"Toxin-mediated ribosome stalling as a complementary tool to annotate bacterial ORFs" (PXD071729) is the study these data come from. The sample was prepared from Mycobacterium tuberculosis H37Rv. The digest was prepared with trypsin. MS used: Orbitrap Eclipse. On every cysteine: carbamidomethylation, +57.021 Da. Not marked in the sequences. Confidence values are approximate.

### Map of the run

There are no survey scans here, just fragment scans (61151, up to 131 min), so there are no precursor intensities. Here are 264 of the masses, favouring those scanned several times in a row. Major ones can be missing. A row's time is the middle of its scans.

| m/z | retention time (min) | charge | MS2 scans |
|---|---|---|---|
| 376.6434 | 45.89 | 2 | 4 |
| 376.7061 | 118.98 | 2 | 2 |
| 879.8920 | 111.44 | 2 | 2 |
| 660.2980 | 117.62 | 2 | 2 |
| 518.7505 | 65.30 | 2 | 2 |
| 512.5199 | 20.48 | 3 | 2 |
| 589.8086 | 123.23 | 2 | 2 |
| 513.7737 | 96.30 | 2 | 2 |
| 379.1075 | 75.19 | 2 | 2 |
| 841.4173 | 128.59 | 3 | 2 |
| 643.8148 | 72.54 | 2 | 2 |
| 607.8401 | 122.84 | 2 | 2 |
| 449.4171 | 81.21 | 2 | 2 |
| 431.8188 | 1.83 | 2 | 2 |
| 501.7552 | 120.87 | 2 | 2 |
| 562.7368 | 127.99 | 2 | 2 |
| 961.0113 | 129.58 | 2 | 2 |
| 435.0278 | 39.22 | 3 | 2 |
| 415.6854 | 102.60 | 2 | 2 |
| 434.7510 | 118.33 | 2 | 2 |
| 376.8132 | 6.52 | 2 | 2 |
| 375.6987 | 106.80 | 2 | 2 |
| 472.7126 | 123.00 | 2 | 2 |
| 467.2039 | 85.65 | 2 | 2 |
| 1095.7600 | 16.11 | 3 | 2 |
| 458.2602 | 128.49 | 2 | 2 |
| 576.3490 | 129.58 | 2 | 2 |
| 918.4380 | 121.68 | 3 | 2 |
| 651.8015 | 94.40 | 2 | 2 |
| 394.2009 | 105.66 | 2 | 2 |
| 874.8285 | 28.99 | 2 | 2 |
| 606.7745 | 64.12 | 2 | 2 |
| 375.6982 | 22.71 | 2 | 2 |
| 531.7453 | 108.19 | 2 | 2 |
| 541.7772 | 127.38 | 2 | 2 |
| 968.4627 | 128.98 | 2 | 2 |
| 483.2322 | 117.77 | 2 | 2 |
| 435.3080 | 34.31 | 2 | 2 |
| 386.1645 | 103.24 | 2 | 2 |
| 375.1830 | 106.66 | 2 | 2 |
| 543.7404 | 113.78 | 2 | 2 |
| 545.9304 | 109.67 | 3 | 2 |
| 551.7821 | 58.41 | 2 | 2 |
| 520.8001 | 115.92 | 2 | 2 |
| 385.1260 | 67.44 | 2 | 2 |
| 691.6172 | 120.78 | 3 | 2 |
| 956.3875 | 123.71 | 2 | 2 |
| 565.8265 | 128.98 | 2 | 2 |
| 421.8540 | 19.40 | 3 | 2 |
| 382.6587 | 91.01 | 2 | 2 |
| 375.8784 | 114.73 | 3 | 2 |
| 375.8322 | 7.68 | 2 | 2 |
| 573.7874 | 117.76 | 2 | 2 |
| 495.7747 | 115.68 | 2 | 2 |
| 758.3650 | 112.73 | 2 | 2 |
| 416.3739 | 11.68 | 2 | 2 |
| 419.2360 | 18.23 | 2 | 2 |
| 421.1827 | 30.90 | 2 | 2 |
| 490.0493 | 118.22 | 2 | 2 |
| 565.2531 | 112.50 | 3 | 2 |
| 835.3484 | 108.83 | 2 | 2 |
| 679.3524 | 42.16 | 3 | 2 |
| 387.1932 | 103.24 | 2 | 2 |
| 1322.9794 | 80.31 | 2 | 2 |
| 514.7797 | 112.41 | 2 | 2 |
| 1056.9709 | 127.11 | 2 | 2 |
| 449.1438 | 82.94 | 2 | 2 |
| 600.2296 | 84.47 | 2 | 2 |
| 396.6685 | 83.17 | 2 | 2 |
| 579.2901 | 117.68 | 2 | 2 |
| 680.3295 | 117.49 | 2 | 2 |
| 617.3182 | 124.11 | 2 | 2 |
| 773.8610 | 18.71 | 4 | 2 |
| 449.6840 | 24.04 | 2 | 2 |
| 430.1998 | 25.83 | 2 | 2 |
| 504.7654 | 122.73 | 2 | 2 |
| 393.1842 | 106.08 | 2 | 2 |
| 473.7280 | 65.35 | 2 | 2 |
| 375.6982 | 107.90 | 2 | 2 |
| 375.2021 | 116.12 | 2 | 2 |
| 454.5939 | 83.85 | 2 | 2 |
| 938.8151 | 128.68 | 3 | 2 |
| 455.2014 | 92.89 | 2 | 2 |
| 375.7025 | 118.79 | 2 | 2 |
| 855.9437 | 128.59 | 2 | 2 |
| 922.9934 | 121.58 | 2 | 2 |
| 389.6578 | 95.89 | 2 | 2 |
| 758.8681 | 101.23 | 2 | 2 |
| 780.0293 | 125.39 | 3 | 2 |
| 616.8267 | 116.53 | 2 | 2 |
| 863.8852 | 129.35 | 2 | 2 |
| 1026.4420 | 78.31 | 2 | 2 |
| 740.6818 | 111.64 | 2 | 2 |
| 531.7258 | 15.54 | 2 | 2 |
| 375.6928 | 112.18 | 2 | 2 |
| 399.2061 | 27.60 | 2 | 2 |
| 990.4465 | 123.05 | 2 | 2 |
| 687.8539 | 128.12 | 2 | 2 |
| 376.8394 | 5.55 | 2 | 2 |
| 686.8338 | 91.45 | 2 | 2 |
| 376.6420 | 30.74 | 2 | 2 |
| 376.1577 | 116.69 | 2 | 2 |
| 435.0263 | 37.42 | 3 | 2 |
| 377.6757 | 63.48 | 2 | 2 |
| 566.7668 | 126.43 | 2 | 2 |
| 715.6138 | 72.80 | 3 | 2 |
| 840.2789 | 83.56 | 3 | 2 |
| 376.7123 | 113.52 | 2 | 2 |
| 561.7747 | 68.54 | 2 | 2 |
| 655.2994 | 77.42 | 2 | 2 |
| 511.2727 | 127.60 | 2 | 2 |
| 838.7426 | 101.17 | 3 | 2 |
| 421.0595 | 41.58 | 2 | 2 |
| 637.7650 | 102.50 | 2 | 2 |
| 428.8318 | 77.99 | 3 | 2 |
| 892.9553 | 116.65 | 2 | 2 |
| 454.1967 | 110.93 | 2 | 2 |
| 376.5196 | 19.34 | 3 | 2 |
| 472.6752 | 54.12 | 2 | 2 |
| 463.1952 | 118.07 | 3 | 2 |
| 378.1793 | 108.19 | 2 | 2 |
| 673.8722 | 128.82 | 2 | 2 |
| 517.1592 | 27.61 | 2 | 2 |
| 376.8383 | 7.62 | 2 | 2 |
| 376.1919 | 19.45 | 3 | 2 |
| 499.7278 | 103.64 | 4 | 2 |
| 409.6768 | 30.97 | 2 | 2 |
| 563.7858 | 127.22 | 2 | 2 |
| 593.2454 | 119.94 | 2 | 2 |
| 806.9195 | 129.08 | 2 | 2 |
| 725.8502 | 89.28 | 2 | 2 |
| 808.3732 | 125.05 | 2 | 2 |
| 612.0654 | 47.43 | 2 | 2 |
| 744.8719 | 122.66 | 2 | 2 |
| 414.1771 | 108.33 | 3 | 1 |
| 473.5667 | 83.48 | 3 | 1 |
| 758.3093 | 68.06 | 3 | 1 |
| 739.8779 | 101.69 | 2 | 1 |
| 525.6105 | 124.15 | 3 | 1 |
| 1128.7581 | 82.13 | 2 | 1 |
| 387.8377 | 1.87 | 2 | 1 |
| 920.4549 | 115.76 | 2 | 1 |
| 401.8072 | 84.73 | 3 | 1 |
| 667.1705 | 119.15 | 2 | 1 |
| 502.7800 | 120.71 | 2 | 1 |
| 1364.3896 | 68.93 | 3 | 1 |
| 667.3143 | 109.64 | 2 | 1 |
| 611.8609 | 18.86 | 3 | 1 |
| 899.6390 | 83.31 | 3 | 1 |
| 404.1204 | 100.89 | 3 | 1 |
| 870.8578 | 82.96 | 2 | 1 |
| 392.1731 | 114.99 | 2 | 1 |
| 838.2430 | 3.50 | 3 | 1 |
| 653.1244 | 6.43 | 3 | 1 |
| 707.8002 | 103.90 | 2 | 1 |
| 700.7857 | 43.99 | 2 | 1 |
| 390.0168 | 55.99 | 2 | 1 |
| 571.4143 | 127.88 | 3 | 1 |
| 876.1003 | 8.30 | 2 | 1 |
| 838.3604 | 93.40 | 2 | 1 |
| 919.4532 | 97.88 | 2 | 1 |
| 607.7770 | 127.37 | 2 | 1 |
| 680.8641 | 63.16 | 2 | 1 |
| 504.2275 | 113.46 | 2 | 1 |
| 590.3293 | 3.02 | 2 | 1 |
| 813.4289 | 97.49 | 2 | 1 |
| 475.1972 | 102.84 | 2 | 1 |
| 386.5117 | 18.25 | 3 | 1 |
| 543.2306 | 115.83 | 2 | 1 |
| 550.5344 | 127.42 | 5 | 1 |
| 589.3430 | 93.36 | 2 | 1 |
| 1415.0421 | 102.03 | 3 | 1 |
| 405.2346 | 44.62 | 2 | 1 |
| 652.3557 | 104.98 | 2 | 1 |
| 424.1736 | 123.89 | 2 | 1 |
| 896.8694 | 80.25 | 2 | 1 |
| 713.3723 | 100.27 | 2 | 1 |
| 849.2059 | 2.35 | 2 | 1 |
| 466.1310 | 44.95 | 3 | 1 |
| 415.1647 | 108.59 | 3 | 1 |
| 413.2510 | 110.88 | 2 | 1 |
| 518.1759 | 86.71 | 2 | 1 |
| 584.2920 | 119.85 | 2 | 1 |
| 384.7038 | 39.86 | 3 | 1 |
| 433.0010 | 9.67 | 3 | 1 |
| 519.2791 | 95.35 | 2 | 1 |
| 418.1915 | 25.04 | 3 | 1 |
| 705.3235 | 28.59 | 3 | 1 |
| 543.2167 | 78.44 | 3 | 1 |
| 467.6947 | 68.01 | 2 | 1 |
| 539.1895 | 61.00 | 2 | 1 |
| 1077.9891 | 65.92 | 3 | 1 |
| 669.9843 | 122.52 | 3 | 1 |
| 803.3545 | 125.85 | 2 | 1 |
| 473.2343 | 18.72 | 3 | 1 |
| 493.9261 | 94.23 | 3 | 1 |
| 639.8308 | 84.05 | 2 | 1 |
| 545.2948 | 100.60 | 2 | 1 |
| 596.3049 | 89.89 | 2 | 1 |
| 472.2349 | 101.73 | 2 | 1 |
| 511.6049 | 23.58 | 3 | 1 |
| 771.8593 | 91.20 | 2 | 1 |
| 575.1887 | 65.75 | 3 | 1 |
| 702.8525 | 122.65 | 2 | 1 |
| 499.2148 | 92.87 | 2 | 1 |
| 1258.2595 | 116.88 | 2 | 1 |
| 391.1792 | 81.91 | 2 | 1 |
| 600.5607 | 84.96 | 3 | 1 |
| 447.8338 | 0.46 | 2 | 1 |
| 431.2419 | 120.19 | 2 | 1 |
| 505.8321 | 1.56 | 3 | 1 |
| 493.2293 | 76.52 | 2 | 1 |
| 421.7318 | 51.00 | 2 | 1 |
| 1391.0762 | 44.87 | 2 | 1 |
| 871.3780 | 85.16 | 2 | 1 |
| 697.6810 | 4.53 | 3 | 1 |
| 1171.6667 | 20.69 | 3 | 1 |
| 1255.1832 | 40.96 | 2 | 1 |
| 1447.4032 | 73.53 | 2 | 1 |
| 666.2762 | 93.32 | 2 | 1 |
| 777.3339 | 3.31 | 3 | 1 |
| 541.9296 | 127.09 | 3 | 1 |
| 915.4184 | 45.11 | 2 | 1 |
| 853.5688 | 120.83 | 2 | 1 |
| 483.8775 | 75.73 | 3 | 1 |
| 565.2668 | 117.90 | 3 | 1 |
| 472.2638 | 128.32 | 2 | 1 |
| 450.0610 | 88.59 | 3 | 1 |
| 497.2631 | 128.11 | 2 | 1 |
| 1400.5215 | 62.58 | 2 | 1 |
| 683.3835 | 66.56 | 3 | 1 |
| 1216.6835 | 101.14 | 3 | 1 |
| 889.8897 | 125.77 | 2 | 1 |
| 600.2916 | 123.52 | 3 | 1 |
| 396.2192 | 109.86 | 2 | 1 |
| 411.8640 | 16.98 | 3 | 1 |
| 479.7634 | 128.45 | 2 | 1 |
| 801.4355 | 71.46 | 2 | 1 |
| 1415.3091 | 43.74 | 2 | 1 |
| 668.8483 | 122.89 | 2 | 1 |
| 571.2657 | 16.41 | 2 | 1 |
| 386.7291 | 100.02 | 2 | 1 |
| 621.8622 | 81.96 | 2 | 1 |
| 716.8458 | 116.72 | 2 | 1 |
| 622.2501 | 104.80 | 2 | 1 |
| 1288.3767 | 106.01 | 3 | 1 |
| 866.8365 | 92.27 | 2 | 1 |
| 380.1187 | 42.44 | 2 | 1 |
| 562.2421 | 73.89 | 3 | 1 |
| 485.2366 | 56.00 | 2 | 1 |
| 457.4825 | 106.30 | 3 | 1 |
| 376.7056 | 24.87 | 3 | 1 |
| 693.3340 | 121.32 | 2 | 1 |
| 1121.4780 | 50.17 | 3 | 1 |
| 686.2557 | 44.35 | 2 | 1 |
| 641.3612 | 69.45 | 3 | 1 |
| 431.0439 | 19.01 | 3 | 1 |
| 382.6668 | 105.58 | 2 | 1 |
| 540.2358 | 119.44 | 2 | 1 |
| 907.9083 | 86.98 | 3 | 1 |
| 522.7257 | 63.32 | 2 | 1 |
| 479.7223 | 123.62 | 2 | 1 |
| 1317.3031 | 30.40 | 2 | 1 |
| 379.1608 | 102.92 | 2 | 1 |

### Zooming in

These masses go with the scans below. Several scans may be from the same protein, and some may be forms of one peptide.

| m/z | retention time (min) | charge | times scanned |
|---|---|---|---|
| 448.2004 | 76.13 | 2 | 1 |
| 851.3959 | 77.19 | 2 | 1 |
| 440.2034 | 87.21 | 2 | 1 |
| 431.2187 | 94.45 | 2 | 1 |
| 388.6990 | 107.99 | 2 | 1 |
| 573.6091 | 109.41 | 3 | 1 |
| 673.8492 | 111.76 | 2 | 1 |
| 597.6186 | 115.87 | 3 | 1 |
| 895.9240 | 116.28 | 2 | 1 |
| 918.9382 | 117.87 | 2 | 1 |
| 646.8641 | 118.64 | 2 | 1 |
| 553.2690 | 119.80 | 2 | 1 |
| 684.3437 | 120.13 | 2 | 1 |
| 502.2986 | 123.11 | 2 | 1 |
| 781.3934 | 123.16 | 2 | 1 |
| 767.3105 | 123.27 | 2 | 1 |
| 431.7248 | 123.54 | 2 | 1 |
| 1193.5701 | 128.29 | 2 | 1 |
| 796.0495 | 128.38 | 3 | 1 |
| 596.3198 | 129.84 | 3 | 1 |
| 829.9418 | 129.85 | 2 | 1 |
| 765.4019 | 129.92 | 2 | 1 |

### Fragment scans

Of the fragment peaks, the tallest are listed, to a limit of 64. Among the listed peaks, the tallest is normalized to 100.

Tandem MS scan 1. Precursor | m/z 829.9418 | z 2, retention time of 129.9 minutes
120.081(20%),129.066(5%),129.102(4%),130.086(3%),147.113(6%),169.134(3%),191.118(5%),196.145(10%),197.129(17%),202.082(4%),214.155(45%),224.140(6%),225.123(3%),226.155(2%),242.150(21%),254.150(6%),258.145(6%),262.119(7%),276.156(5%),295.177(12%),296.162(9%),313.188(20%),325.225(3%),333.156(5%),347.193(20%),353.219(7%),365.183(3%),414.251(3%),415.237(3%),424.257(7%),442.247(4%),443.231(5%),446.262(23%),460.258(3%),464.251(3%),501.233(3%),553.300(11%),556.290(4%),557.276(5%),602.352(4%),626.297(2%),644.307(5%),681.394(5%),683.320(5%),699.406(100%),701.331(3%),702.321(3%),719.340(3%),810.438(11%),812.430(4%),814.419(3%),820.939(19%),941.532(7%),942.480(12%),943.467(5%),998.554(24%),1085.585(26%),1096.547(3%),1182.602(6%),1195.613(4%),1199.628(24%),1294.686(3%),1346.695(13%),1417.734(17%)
ID: QIAFNSGLEPGVVAEK
Confidence: 99%
Protein: Chaperonin GroEL 2 (groEL2, P9WPE7)
Annotation: 147.113 y1 +K, 276.156 y2 +E, 347.193 y3 +A, 446.262 y4 +V, 602.352 y6 +GV, 699.406 y7 +P, 941.532 y9 +LE, 998.554 y10 +G, 1085.585 y11 +S, 1199.628 y12 +N, 1346.695 y13 +F, 1417.734 y14 +A, 242.150 b2 +QI, 313.188 b3 +A, 460.258 b4 +F, 129.102 y1-H2O, 130.086 y1-NH3, 258.145 y2-H2O, 681.394 y7-H2O, 810.438 y8-H2O, 1182.602 y12-NH3, 224.140 b2-H2O, 225.123 b2-NH3, 295.177 b3-H2O, 296.162 b3-NH3, 442.247 b4-H2O, 443.231 b4-NH3, 556.290 b5-H2O, 557.276 b5-NH3, 644.307 b6-NH3, 701.331 b7-NH3, 814.419 b8-NH3, 1096.547 b11-H2O, 1195.613 b12-H2O, 1294.686 b13-H2O, 214.155 a2, 820.939 precursor-H2O²⁺, 202.082 int NS, 254.150 int PGV, 262.119 int FN, 333.156 int AFN, 353.219 int PGVV, 424.257 int PGVVA, 553.300 int PGVVAE, 120.081 imm. F

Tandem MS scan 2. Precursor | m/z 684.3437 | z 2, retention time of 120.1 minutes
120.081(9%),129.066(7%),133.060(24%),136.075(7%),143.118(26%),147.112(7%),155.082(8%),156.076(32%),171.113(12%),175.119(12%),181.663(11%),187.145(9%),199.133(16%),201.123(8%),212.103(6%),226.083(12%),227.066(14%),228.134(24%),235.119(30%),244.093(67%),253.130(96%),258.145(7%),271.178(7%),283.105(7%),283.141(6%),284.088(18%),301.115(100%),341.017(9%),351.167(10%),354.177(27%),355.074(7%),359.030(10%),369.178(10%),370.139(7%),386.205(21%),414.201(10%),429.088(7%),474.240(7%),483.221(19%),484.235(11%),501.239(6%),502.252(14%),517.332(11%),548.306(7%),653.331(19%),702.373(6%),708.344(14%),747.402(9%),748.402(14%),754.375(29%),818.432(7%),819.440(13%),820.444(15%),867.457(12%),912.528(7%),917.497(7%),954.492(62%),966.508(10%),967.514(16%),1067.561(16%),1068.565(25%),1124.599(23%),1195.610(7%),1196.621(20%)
ID: DQGISITAEVTPH
Confidence: 99%
Protein: Dihydroorotase (pyrC, P9WHL3)
Annotation: 156.076 y1 +H, 253.130 y2 +P, 354.177 y3 +T, 653.331 y6 +AEV, 754.375 y7 +T, 867.457 y8 +I, 954.492 y9 +S, 1124.599 y11 +GI, 244.093 b2 +DQ, 301.115 b3 +G, 414.201 b4 +I, 235.119 y2-H2O, 226.083 b2-H2O, 227.066 b2-NH3, 283.105 b3-H2O, 284.088 b3-NH3, 483.221 b5-H2O, 386.205 a4, 143.118 int GI-CO, 171.113 int GI, 201.123 int IS, 258.145 int GIS

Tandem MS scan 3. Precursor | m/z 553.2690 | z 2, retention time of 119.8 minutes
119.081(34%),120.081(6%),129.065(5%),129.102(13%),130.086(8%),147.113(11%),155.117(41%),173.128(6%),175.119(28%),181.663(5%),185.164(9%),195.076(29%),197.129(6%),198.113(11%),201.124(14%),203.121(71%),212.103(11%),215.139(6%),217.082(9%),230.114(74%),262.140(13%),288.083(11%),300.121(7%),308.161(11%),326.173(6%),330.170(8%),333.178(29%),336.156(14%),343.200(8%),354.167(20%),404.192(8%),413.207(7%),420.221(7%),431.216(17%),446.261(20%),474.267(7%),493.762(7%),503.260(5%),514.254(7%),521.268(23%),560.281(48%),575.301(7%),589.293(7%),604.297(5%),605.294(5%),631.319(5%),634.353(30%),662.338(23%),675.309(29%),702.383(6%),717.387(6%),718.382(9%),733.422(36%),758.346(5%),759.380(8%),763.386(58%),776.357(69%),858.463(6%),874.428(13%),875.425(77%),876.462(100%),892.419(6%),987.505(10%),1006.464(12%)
ID: VMVTDGVNDR
Confidence: 99%
Protein: Probable iron-sulfur-binding reductase (Rv0338c, O33268)
Annotation: 175.119 y1 +R, 404.192 y3 +ND, 503.260 y4 +V, 560.281 y5 +G, 675.309 y6 +D, 776.357 y7 +T, 875.425 y8 +V, 1006.464 y9 +M, 758.346 y7-H2O, 203.121 a2
Probable co-eluting peptide: TQLTSEIADK/2 at m/z 553.29, with 147.113 y1, 230.114 b2, 262.140 y2, 333.178 y3, 343.200 b3, 446.261 y4, 662.338 y6, 763.386 y7

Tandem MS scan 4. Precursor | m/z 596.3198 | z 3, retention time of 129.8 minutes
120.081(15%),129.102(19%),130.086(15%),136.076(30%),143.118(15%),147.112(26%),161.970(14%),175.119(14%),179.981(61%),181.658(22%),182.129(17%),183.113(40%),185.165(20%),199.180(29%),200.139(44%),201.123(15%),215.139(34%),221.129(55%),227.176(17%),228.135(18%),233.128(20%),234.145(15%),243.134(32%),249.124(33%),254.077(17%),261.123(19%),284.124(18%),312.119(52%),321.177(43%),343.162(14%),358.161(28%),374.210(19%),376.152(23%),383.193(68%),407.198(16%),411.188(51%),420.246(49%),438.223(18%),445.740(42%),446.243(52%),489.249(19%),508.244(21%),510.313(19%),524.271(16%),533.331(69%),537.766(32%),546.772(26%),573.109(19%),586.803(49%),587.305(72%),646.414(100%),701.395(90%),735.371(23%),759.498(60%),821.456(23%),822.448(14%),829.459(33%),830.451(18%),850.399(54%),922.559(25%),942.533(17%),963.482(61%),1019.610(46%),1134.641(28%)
ID: (pyro)-QEAVLEDPYILLVSSK
Confidence: 99%
Protein: Chaperonin GroEL 2 (groEL2, P9WPE7)
Annotation: 147.112 y1 +K, 234.145 y2 +S, 321.177 y3 +S, 420.246 y4 +V, 533.331 y5 +L, 646.414 y6 +L, 759.498 y7 +I, 922.559 y8 +Y, 1019.610 y9 +P, 510.313 y9²⁺, 1134.641 y10 +D, 312.119 b3 +(pyro)-QEA, 411.188 b4 +V, 524.271 b5 +L, 129.102 y1-H2O, 130.086 y1-NH3, 829.459 y15-H2O²⁺, 284.124 a3, 383.193 a4, 358.161 int LED, 374.210 int PYI, 376.152 int DPY, 136.076 imm. Y

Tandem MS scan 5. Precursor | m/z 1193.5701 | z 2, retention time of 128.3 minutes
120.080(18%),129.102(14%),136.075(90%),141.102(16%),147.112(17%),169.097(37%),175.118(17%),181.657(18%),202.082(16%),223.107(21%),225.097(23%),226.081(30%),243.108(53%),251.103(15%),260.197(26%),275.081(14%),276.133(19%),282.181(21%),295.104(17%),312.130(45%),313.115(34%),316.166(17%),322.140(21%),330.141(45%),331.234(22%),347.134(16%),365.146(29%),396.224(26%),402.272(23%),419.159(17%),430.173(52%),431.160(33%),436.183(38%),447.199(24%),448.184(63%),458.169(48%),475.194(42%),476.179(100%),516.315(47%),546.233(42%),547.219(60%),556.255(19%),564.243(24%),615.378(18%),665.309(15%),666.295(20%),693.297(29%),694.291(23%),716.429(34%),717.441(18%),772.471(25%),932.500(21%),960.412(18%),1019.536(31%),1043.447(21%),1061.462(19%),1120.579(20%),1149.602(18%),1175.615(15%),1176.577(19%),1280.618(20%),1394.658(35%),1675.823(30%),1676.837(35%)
ID: QNSYAFPAINCTSSETVNAAIK
Confidence: 99%
Protein: Fructose-bisphosphate aldolase (fba, P9WQA3)
Annotation: 147.112 y1 +K, 260.197 y2 +I, 331.234 y3 +A, 402.272 y4 +A, 516.315 y5 +N, 615.378 y6 +V, 716.429 y7 +T, 932.500 y9 +SE, 1019.536 y10 +S, 1120.579 y11 +T, 1280.618 y12 +C, 1394.658 y13 +N, 1675.823 y16 +PAI, 243.108 b2 +QN, 330.141 b3 +S, 564.243 b5 +YA, 129.102 y1-H2O, 225.097 b2-H2O, 226.081 b2-NH3, 312.130 b3-H2O, 313.115 b3-NH3, 475.194 b4-H2O, 476.179 b4-NH3, 546.233 b5-H2O, 547.219 b5-NH3, 693.297 b6-H2O, 694.291 b6-NH3, 141.102 int PA-CO, 169.097 int PA, 202.082 int NS, 223.107 int SY-CO, 251.103 int SY, 275.081 int NC, 282.181 int PAI, 316.166 int AFP, 322.140 int SYA, 347.134 int NSY-H2O, 365.146 int NSY, 396.224 int PAIN, 436.183 int NSYA, 556.255 int PAINC, 120.080 imm. F, 136.075 imm. Y, 1676.837 y16+i

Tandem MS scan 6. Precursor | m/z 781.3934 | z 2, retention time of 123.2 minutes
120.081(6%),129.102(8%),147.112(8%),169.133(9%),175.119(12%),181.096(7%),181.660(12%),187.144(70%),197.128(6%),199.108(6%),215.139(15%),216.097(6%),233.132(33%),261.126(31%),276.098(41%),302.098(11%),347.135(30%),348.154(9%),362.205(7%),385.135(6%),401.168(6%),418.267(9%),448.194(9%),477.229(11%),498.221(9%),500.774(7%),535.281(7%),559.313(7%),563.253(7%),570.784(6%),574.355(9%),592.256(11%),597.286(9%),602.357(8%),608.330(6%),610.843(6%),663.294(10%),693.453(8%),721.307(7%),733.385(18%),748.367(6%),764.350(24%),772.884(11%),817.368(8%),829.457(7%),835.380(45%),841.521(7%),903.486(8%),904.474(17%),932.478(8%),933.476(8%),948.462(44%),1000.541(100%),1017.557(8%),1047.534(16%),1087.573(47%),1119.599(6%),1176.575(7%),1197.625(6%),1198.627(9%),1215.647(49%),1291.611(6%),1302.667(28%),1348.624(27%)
ID: W(diox)GAPTITNDGVSIAK
Confidence: 85%
Protein: Chaperonin GroEL 2 (groEL2, P9WPE7)
Annotation: 147.112 y1 +K, 418.267 y4 +SIA, 574.355 y6 +GV, 904.474 y9 +TND, 1017.557 y10 +I, 1215.647 y12 +PT, 608.330 y12²⁺, 276.098 b2 +W(diox)G, 347.135 b3 +A, 129.102 y1-H2O, 500.774 y10-NH3²⁺, 1198.627 y12-NH3, 772.884 precursor-NH3²⁺

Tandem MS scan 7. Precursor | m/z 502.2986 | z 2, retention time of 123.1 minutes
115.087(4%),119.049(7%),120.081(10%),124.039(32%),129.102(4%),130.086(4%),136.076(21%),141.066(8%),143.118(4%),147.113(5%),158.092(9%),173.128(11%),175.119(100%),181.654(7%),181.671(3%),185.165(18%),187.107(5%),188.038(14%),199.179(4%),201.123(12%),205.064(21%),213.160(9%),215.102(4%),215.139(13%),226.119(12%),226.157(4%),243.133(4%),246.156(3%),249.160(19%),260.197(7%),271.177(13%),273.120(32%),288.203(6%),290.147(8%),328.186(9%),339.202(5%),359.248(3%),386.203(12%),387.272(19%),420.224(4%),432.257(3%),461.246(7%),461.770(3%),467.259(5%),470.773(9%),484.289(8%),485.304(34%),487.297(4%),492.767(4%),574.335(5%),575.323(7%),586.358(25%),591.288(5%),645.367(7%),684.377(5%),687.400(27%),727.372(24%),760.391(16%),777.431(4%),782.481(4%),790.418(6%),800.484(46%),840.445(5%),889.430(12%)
ID: RRFGQLAR
Confidence: 65%
Protein: Uncharacterized HTH-type transcriptional regulator Rv3095 (Rv3095, P9WMG3) (or a close relative), if the peptide is right
Annotation: 175.119 y1 +R, 246.156 y2 +A, 487.297 y4 +QL, 645.367 b5, 158.092 y1-NH3, 120.081 imm. F

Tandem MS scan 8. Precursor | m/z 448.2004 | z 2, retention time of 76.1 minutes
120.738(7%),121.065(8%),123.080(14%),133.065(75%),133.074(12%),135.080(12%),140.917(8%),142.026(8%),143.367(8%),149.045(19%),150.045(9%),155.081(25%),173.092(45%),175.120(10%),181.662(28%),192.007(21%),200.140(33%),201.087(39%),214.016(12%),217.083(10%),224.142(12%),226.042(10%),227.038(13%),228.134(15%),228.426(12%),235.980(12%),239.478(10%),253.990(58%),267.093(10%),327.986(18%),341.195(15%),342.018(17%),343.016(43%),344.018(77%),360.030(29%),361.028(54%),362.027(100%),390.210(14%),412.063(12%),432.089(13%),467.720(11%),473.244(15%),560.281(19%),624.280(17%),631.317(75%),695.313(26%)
ID: AEASM(ox)SQR
Confidence: 90%
Protein: Fructose-bisphosphate aldolase (fba, P9WQA3)
Annotation: 175.120 y1 +R, 390.210 y3 +SQ, 624.280 y5 +SM(ox), 695.313 y6 +A, 201.087 b2 +AE, 473.244 y4-CH4SO, 560.281 y5-CH4SO, 631.317 y6-CH4SO, 173.092 a2

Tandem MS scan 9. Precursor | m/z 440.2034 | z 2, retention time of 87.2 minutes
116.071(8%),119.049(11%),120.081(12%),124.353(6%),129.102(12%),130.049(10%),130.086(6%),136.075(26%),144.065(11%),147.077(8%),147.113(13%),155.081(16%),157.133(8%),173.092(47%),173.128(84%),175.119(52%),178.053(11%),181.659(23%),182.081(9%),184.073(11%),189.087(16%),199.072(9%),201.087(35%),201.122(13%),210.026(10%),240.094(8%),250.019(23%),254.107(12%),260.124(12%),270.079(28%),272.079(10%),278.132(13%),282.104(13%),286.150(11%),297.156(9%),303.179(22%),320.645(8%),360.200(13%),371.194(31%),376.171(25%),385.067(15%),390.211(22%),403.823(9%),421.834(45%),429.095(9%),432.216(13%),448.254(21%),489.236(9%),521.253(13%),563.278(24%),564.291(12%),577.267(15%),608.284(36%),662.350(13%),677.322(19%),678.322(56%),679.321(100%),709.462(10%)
Relative to scan 8, this peptide measures about 15.99 Da lighter. Recurring here: that scan's b2, y1 and y3. Shifted by that mass: scan 8's y5 to 608.284, y6 to 679.321.
ID: AEASMSQR
Confidence: 99%
Protein: Fructose-bisphosphate aldolase (fba, P9WQA3)
Annotation: 175.119 y1 +R, 303.179 y2 +Q, 390.211 y3 +S, 521.253 y4 +M, 608.284 y5 +S, 679.321 y6 +A, 201.087 b2 +AE, 286.150 y2-NH3, 173.092 a2

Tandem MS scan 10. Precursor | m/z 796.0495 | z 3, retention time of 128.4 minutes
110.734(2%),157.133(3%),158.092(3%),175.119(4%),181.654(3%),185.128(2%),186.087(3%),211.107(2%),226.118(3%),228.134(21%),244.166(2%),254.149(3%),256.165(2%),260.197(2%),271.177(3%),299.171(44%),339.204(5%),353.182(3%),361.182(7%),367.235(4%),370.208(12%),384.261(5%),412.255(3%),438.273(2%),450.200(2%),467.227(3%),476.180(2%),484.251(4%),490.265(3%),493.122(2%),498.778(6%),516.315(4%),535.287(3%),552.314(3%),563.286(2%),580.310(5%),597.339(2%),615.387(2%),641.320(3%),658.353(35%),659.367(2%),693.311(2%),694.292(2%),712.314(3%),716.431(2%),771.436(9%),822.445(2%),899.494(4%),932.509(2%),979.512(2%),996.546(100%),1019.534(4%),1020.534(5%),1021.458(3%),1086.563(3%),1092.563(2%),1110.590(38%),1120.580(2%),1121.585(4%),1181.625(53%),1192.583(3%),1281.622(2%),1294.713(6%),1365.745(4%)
Same neutral mass as scan 5, in a different charge state and at about the same time. The peaks in common include that scan's y2, y5, y6, y7, y9, y10 and y11.
ID: QNSYAFPAINCTSSETVNAAIK
Confidence: 90%
Protein: Fructose-bisphosphate aldolase (fba, P9WQA3)
Annotation: 260.197 y2 +IK, 516.315 y5 +NAA, 615.387 y6 +V, 716.431 y7 +T, 932.509 y9 +SE, 1019.534 y10 +S, 1120.580 y11 +T, 384.261 y4-H2O, 476.180 b4-NH3, 693.311 b6-H2O, 694.292 b6-NH3, 1020.534 y10+i
Probable co-eluting peptide: INAIANPQLPTVGER/2 at m/z 796.94, with 175.119 y1, 228.134 b2, 299.171 b3, 361.182 y3, 412.255 b4, 597.339 b6, 658.353 y6, 771.436 y7, 822.445 b8, 899.494 y8, 996.546 y9, 1110.590 y10, 1181.625 y11, 1294.713 y12, 1365.745 y13

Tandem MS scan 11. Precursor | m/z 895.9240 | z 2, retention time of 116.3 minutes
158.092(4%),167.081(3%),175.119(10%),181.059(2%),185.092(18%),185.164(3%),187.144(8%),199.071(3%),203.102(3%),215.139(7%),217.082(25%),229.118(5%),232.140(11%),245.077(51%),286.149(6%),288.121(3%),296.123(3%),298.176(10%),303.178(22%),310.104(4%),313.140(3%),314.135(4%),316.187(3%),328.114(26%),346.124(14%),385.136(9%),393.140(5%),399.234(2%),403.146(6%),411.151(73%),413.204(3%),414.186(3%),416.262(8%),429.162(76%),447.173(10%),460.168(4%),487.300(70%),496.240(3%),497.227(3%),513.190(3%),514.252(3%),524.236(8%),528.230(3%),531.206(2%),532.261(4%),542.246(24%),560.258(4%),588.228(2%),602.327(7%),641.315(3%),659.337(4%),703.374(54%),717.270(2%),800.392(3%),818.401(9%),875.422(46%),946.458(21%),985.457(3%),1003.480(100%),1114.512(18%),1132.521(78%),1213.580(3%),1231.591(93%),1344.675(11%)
ID: DETTIVEGAGDTDAIAGR
Confidence: 99%
Protein: Chaperonin GroEL 2 (groEL2, P9WPE7)
Annotation: 175.119 y1 +R, 232.140 y2 +G, 303.178 y3 +A, 416.262 y4 +I, 487.300 y5 +A, 602.327 y6 +D, 703.374 y7 +T, 818.401 y8 +D, 875.422 y9 +G, 946.458 y10 +A, 1003.480 y11 +G, 1132.521 y12 +E, 1231.591 y13 +V, 1344.675 y14 +I, 245.077 b2 +DE, 346.124 b3 +T, 447.173 b4 +T, 560.258 b5 +I, 158.092 y1-NH3, 286.149 y3-NH3, 399.234 y4-NH3, 800.392 y8-H2O, 1114.512 y12-H2O, 1213.580 y13-H2O, 328.114 b3-H2O, 429.162 b4-H2O, 542.246 b5-H2O, 641.315 b6-H2O, 217.082 a2, 532.261 a5, 185.092 int TT-H2O, 187.144 int TI-CO, 203.102 int TT, 215.139 int TI, 229.118 int VE, 288.121 int TDA, 298.176 int TTI-H2O, 316.187 int TTI, 403.146 int DTDA

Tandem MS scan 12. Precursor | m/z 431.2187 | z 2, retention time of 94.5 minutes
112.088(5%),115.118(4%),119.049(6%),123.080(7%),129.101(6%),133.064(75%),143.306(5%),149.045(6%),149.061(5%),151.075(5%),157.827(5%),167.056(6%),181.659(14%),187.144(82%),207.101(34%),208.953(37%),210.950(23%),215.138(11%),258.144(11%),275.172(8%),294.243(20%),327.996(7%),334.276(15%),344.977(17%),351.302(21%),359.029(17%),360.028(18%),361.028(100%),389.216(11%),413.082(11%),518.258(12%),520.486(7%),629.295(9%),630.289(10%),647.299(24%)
ID: TLEENQK
Confidence: 99%
Protein: Probable cold shock protein A (cspA, P9WP75)
Annotation: 275.172 y2 +QK, 389.216 y3 +N, 518.258 y4 +E, 647.299 y5 +E, 215.138 b2 +TL, 129.101 y1-H2O, 258.144 y2-NH3, 629.295 y5-H2O, 187.144 a2

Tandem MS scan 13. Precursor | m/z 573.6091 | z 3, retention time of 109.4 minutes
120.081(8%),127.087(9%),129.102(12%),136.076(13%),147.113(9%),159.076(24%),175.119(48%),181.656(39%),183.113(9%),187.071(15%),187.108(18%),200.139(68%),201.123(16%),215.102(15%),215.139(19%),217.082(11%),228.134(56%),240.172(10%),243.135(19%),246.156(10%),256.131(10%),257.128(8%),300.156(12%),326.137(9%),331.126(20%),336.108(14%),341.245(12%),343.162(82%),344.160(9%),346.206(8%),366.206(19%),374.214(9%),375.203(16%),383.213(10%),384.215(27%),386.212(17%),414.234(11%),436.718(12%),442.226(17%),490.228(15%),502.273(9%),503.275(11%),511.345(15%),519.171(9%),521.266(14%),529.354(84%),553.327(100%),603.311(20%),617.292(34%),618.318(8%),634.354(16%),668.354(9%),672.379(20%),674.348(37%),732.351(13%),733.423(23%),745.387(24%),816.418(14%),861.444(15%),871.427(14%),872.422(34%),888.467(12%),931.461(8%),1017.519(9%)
ID: QAVTAAGSGCAAAIDAER
Confidence: 90%
Protein: Thioredoxin reductase (trxB, P9WHH1)
Annotation: 175.119 y1 +R, 375.203 y3 +AE, 490.228 y4 +D, 603.311 y5 +I, 674.348 y6 +A, 745.387 y7 +A, 816.418 y8 +A

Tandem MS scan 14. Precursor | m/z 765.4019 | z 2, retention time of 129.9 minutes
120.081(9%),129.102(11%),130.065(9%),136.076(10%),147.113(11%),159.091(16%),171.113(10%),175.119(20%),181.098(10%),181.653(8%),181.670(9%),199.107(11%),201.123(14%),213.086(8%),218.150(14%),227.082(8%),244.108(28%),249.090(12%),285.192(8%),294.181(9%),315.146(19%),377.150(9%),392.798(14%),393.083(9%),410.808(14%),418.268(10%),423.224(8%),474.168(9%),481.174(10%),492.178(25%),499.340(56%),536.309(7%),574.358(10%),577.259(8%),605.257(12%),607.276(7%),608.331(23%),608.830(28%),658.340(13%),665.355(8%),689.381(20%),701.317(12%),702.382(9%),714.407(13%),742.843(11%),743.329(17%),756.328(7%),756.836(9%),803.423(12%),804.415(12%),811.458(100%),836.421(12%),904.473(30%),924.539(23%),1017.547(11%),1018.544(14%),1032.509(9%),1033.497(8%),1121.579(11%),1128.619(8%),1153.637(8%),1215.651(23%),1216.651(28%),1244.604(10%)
Relative to scan 6, the neutral mass is about 31.98 Da lighter. Recurring here: that scan's y1, y4, y6, y9, y10, y12 and y12²⁺. Moved by the same mass: scan 6's b2 to 244.108, b3 to 315.146.
ID: WGAPTITNDGVSIAK
Confidence: 99%
Protein: Chaperonin GroEL 2 (groEL2, P9WPE7)
Annotation: 147.113 y1 +K, 218.150 y2 +A, 418.268 y4 +SI, 574.358 y6 +GV, 689.381 y7 +D, 803.423 y8 +N, 904.473 y9 +T, 1017.547 y10 +I, 1215.651 y12 +PT, 608.331 y12²⁺, 244.108 b2 +WG, 315.146 b3 +A, 129.102 y1-H2O, 201.123 y2-NH3, 159.091 imm. W, 608.830 y12²⁺+i, 1018.544 y10+i, 1216.651 y12+i

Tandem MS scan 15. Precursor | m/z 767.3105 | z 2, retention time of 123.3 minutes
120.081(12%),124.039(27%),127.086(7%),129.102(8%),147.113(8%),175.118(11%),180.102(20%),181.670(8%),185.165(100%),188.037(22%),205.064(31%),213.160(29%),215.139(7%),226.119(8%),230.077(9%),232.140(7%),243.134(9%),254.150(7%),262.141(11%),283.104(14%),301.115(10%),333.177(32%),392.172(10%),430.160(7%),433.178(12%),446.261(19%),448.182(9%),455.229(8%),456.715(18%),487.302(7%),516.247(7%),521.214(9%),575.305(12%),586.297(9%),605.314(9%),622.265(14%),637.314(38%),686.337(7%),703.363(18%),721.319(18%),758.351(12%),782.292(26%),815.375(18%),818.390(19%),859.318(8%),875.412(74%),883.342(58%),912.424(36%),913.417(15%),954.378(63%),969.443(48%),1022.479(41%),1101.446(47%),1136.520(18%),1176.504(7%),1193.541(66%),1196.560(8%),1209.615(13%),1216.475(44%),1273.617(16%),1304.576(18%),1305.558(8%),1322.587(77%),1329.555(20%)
ID: GM(ox)LDFATCTECGR
Confidence: 99%
Protein: Probable iron-sulfur-binding reductase (Rv0338c, O33268)
Annotation: 175.118 y1 +R, 232.140 y2 +G, 392.172 y3 +C, 521.214 y4 +E, 622.265 y5 +T, 782.292 y6 +C, 883.342 y7 +T, 954.378 y8 +A, 1101.446 y9 +F, 1216.475 y10 +D, 1329.555 y11 +L, 205.064 b2 +GM(ox), 433.178 b4 +LD, 254.150 b3-CH4SO, 516.247 b5-CH4SO, 120.081 imm. F
Probable co-eluting peptide: VIEGNFGDQEIADK/2 at m/z 767.87, with 147.113 y1, 213.160 b2, 262.141 y2, 333.177 y3, 446.261 y4, 575.305 y5, 703.363 y6, 818.390 y7, 875.412 y8, 1022.479 y9, 1136.520 y10, 1193.541 y11, 1322.587 y12

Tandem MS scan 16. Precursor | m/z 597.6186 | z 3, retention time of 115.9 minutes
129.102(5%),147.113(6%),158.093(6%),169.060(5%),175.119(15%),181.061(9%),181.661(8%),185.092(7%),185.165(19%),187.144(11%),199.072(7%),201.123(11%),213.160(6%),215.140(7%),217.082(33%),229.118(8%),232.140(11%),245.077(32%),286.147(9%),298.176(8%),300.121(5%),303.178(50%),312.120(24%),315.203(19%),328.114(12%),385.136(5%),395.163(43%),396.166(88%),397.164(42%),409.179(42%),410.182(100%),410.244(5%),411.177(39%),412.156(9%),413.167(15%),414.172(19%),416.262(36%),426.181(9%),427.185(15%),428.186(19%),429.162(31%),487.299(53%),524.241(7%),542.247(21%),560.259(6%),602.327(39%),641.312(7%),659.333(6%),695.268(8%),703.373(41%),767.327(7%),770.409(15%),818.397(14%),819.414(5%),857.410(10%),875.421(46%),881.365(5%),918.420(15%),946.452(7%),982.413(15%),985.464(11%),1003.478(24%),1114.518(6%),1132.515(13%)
Same neutral mass as scan 11, in a different charge state and at about the same time. Shared peaks include scan 11's y5, y6, y7, y8, y9, y10, y11 and y12.
ID: DETTIVEGAGDTDAIAGR
Confidence: 99%
Protein: Chaperonin GroEL 2 (groEL2, P9WPE7)
Annotation: 175.119 y1 +R, 232.140 y2 +G, 303.178 y3 +A, 416.262 y4 +I, 487.299 y5 +A, 602.327 y6 +D, 703.373 y7 +T, 818.397 y8 +D, 875.421 y9 +G, 946.452 y10 +A, 1003.478 y11 +G, 1132.515 y12 +E, 245.077 b2 +DE, 560.259 b5 +TTI, 659.333 b6 +V, 158.093 y1-NH3, 286.147 y3-NH3, 857.410 y9-H2O, 985.464 y11-H2O, 1114.518 y12-H2O, 328.114 b3-H2O, 429.162 b4-H2O, 542.247 b5-H2O, 641.312 b6-H2O, 217.082 a2, 185.165 int IV-CO, 187.144 int TI-CO, 201.123 int VE-CO, 213.160 int IV, 215.140 int TI, 229.118 int VE

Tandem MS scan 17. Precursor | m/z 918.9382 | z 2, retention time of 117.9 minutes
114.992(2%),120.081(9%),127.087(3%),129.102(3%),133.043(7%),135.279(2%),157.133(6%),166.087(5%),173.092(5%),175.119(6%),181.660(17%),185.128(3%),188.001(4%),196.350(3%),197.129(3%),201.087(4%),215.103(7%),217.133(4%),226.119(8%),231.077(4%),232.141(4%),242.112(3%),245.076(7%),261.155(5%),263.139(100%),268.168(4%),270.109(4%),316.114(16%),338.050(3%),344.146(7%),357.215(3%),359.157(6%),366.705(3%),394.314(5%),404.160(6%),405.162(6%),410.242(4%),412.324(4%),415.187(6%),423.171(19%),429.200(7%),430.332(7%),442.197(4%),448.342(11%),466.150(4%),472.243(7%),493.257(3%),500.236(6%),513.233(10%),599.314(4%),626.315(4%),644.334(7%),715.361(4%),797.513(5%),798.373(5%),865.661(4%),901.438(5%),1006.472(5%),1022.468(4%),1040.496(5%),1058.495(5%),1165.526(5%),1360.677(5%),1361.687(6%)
ID: VDEALATDATAIATACPF
Confidence: 90%
Protein: Probable iron-sulfur-binding reductase (Rv0338c, O33268)
Annotation: 166.087 y1 +F, 263.139 y2 +P, 423.171 y3 +C, 215.103 b2 +VD, 344.146 b3 +E, 415.187 b4 +A, 1058.495 b11, 405.162 y3-H2O, 1040.496 b11-H2O, 316.114 int DEA, 357.215 int ALAT, 359.157 int ATDA, 404.160 int ATAC, 429.200 int DEAL, 120.081 imm. F, 133.043 imm. C(cam)

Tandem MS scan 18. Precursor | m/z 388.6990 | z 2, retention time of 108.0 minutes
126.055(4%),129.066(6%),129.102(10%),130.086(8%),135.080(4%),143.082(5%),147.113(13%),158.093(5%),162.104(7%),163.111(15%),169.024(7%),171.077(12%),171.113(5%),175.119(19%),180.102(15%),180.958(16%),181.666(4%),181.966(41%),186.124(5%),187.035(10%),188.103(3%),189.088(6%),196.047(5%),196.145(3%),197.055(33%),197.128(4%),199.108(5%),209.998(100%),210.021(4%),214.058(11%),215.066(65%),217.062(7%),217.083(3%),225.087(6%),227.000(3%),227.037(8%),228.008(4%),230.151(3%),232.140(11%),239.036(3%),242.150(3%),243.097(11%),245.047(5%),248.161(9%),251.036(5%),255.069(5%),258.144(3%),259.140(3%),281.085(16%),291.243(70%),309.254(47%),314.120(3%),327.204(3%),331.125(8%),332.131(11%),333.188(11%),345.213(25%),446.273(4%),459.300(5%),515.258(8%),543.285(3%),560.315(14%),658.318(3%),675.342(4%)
ID: TDNLGTR
Confidence: 90%
Protein: Probable iron-sulfur-binding reductase (Rv0338c, O33268)
Annotation: 175.119 y1 +R, 333.188 y3 +GT, 446.273 y4 +L, 560.315 y5 +N, 675.342 y6 +D, 217.083 b2 +TD, 331.125 b3 +N, 158.093 y1-NH3, 259.140 y2-NH3, 543.285 y5-NH3, 658.318 y6-NH3, 189.088 a2

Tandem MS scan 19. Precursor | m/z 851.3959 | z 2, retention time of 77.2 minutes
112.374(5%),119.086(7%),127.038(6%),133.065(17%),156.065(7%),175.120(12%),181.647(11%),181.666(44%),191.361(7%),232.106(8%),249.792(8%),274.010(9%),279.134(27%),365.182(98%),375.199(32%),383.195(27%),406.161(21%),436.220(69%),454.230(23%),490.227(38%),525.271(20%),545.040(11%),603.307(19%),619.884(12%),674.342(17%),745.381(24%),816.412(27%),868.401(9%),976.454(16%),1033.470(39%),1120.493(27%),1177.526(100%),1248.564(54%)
Against scan 13, this peptide measures about 17.03 Da lighter. The peaks in common include scan 13's y1, y3, y4, y5, y6, y7 and y8.
ID: (pyro)-QAVTAAGSGCAAAIDAER
Confidence: 99%
Protein: Thioredoxin reductase (trxB, P9WHH1)
Annotation: 175.120 y1 +R, 375.199 y3 +AE, 490.227 y4 +D, 603.307 y5 +I, 674.342 y6 +A, 745.381 y7 +A, 816.412 y8 +A, 976.454 y9 +C, 1033.470 y10 +G, 1120.493 y11 +S, 1177.526 y12 +G, 1248.564 y13 +A, 383.195 b4, 454.230 b5 +A, 525.271 b6 +A, 365.182 b4-H2O, 436.220 b5-H2O

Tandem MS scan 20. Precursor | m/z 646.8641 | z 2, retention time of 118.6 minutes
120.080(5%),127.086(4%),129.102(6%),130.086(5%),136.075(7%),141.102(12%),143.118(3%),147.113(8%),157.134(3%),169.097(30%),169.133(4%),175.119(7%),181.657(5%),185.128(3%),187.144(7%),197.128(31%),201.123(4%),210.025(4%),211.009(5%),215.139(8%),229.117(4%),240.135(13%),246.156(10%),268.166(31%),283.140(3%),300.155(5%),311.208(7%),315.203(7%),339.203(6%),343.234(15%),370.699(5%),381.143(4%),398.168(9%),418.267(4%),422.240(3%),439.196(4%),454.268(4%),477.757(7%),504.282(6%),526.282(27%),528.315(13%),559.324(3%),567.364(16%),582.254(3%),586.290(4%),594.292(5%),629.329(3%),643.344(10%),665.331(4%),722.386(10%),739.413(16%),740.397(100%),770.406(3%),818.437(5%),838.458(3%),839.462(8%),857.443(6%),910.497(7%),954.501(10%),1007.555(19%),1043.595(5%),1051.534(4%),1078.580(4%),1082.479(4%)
ID: LTAPAVPN(deam)GQPVK
Confidence: 99%
Protein: Uncharacterized protein Rv2083 (Rv2083, P9WLK3)
Annotation: 147.113 y1 +K, 343.234 y3 +PV, 528.315 y5 +GQ, 643.344 y6 +N(deam), 740.397 y7 +P, 370.699 y7²⁺, 839.462 y8 +V, 910.497 y9 +A, 1007.555 y10 +P, 504.282 y10²⁺, 1078.580 y11 +A, 215.139 b2 +LT, 454.268 b5 +APA, 129.102 y1-H2O, 130.086 y1-NH3, 197.128 b2-H2O, 268.166 b3-H2O, 187.144 a2, 141.102 int AP-CO, 169.097 int AP, 240.135 int APA, 283.140 int GQP, 339.203 int APAV, 398.168 int PN(deam)GQ, 594.292 int PN(deam)GQPV

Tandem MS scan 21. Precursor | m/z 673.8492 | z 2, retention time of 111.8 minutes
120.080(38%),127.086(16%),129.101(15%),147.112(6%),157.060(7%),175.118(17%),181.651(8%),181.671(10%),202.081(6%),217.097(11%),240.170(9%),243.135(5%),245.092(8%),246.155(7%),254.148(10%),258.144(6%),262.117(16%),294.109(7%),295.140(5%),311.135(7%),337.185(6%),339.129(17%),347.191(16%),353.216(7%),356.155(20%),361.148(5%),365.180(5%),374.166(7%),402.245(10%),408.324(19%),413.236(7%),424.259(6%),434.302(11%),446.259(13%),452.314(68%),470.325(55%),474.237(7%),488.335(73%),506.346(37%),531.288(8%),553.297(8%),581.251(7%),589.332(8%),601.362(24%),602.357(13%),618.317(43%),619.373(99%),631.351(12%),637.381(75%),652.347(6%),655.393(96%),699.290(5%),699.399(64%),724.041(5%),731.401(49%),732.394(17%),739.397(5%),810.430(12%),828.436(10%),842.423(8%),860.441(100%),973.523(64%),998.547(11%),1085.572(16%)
Relative to scan 1, the neutral mass is about 312.19 Da lighter. The peaks in common include that scan's y1, y3, y4, y7, y10 and y11.
ID: FNSGLEPGVVAEK
Confidence: 99%
Protein: Chaperonin GroEL 2 (groEL2, P9WPE7)
Annotation: 147.112 y1 +K, 347.191 y3 +AE, 446.259 y4 +V, 699.399 y7 +PGV, 828.436 y8 +E, 998.547 y10 +GL, 1085.572 y11 +S, 262.117 b2 +FN, 129.101 y1-H2O, 258.144 y2-H2O, 810.430 y8-H2O, 245.092 b2-NH3, 120.080 imm. F

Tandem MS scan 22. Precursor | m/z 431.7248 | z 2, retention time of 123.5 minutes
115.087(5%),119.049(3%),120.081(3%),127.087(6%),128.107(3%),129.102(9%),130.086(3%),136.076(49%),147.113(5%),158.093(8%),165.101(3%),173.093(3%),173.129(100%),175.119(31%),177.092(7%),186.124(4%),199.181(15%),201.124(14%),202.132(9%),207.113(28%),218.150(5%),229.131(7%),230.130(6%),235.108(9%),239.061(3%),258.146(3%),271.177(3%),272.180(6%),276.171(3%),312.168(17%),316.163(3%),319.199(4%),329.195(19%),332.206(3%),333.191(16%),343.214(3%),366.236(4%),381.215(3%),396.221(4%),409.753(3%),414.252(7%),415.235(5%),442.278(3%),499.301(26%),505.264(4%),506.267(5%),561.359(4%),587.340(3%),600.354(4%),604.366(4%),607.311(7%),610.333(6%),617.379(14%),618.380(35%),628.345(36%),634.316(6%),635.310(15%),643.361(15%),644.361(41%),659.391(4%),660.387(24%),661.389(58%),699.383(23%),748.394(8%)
ID: YAEGLPGR
Confidence: 99%
Protein: Serine hydroxymethyltransferase 1 (glyA1, P9WGI9)
Annotation: 175.119 y1 +R, 329.195 y3 +PG, 442.278 y4 +L, 499.301 y5 +G, 628.345 y6 +E, 699.383 y7 +A, 235.108 b2 +YA, 158.093 y1-NH3, 312.168 y3-NH3, 610.333 y6-H2O, 207.113 a2, 136.076 imm. Y

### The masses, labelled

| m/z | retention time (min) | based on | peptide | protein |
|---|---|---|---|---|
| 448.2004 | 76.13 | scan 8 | AEASM(ox)SQR | fba |
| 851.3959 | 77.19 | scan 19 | (pyro)-QAVTAAGSGCAAAIDAER | trxB |
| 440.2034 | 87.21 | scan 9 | AEASMSQR | fba |
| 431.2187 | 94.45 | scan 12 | TLEENQK | cspA |
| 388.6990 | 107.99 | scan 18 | TDNLGTR | Probable iron-sulfur-binding reductase (O33268) |
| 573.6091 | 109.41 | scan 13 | QAVTAAGSGCAAAIDAER | trxB |
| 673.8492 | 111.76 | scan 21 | FNSGLEPGVVAEK | groEL2 |
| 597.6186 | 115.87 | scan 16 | DETTIVEGAGDTDAIAGR | groEL2 |
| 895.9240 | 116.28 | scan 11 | DETTIVEGAGDTDAIAGR | groEL2 |
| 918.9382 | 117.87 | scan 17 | VDEALATDATAIATACPF | Probable iron-sulfur-binding reductase (O33268) |
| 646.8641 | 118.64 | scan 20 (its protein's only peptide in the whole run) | LTAPAVPN(deam)GQPVK | Rv2083 (rests on one peptide) |
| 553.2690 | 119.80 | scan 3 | VMVTDGVNDR | Probable iron-sulfur-binding reductase (O33268) |
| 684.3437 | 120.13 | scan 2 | DQGISITAEVTPH | pyrC |
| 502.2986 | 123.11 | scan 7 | RRFGQLAR (uncertain) | Rv3095 (or a close relative), if the peptide is right |
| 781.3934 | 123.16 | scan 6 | W(diox)GAPTITNDGVSIAK | groEL2 |
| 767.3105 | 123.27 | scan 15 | GM(ox)LDFATCTECGR | Probable iron-sulfur-binding reductase (O33268) |
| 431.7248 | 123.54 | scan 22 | YAEGLPGR | glyA1 |
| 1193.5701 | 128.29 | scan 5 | QNSYAFPAINCTSSETVNAAIK | fba |
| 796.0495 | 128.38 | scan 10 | QNSYAFPAINCTSSETVNAAIK | fba |
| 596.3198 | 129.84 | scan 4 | (pyro)-QEAVLEDPYILLVSSK | groEL2 |
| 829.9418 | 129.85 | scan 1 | QIAFNSGLEPGVVAEK | groEL2 |
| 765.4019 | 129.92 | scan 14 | WGAPTITNDGVSIAK | groEL2 |

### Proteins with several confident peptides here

- Scans 1, 4, 6, 11, 14, 16 and 21: 5 peptides of Chaperonin GroEL 2 (groEL2, P9WPE7). These scans cover residues 43-57, 209-224, 326-343 and 450-465 of its 540 residues.
- Scans 3, 15, 17 and 18: 4 peptides of Probable iron-sulfur-binding reductase (Rv0338c, O33268). These scans cover residues 44-50, 288-300, 671-688 and 691-700 of its 882 residues.
- Scans 5, 8, 9 and 10: 2 peptides of Fructose-bisphosphate aldolase (fba, P9WQA3). These scans cover residues 18-39 and 320-327 of its 344 residues.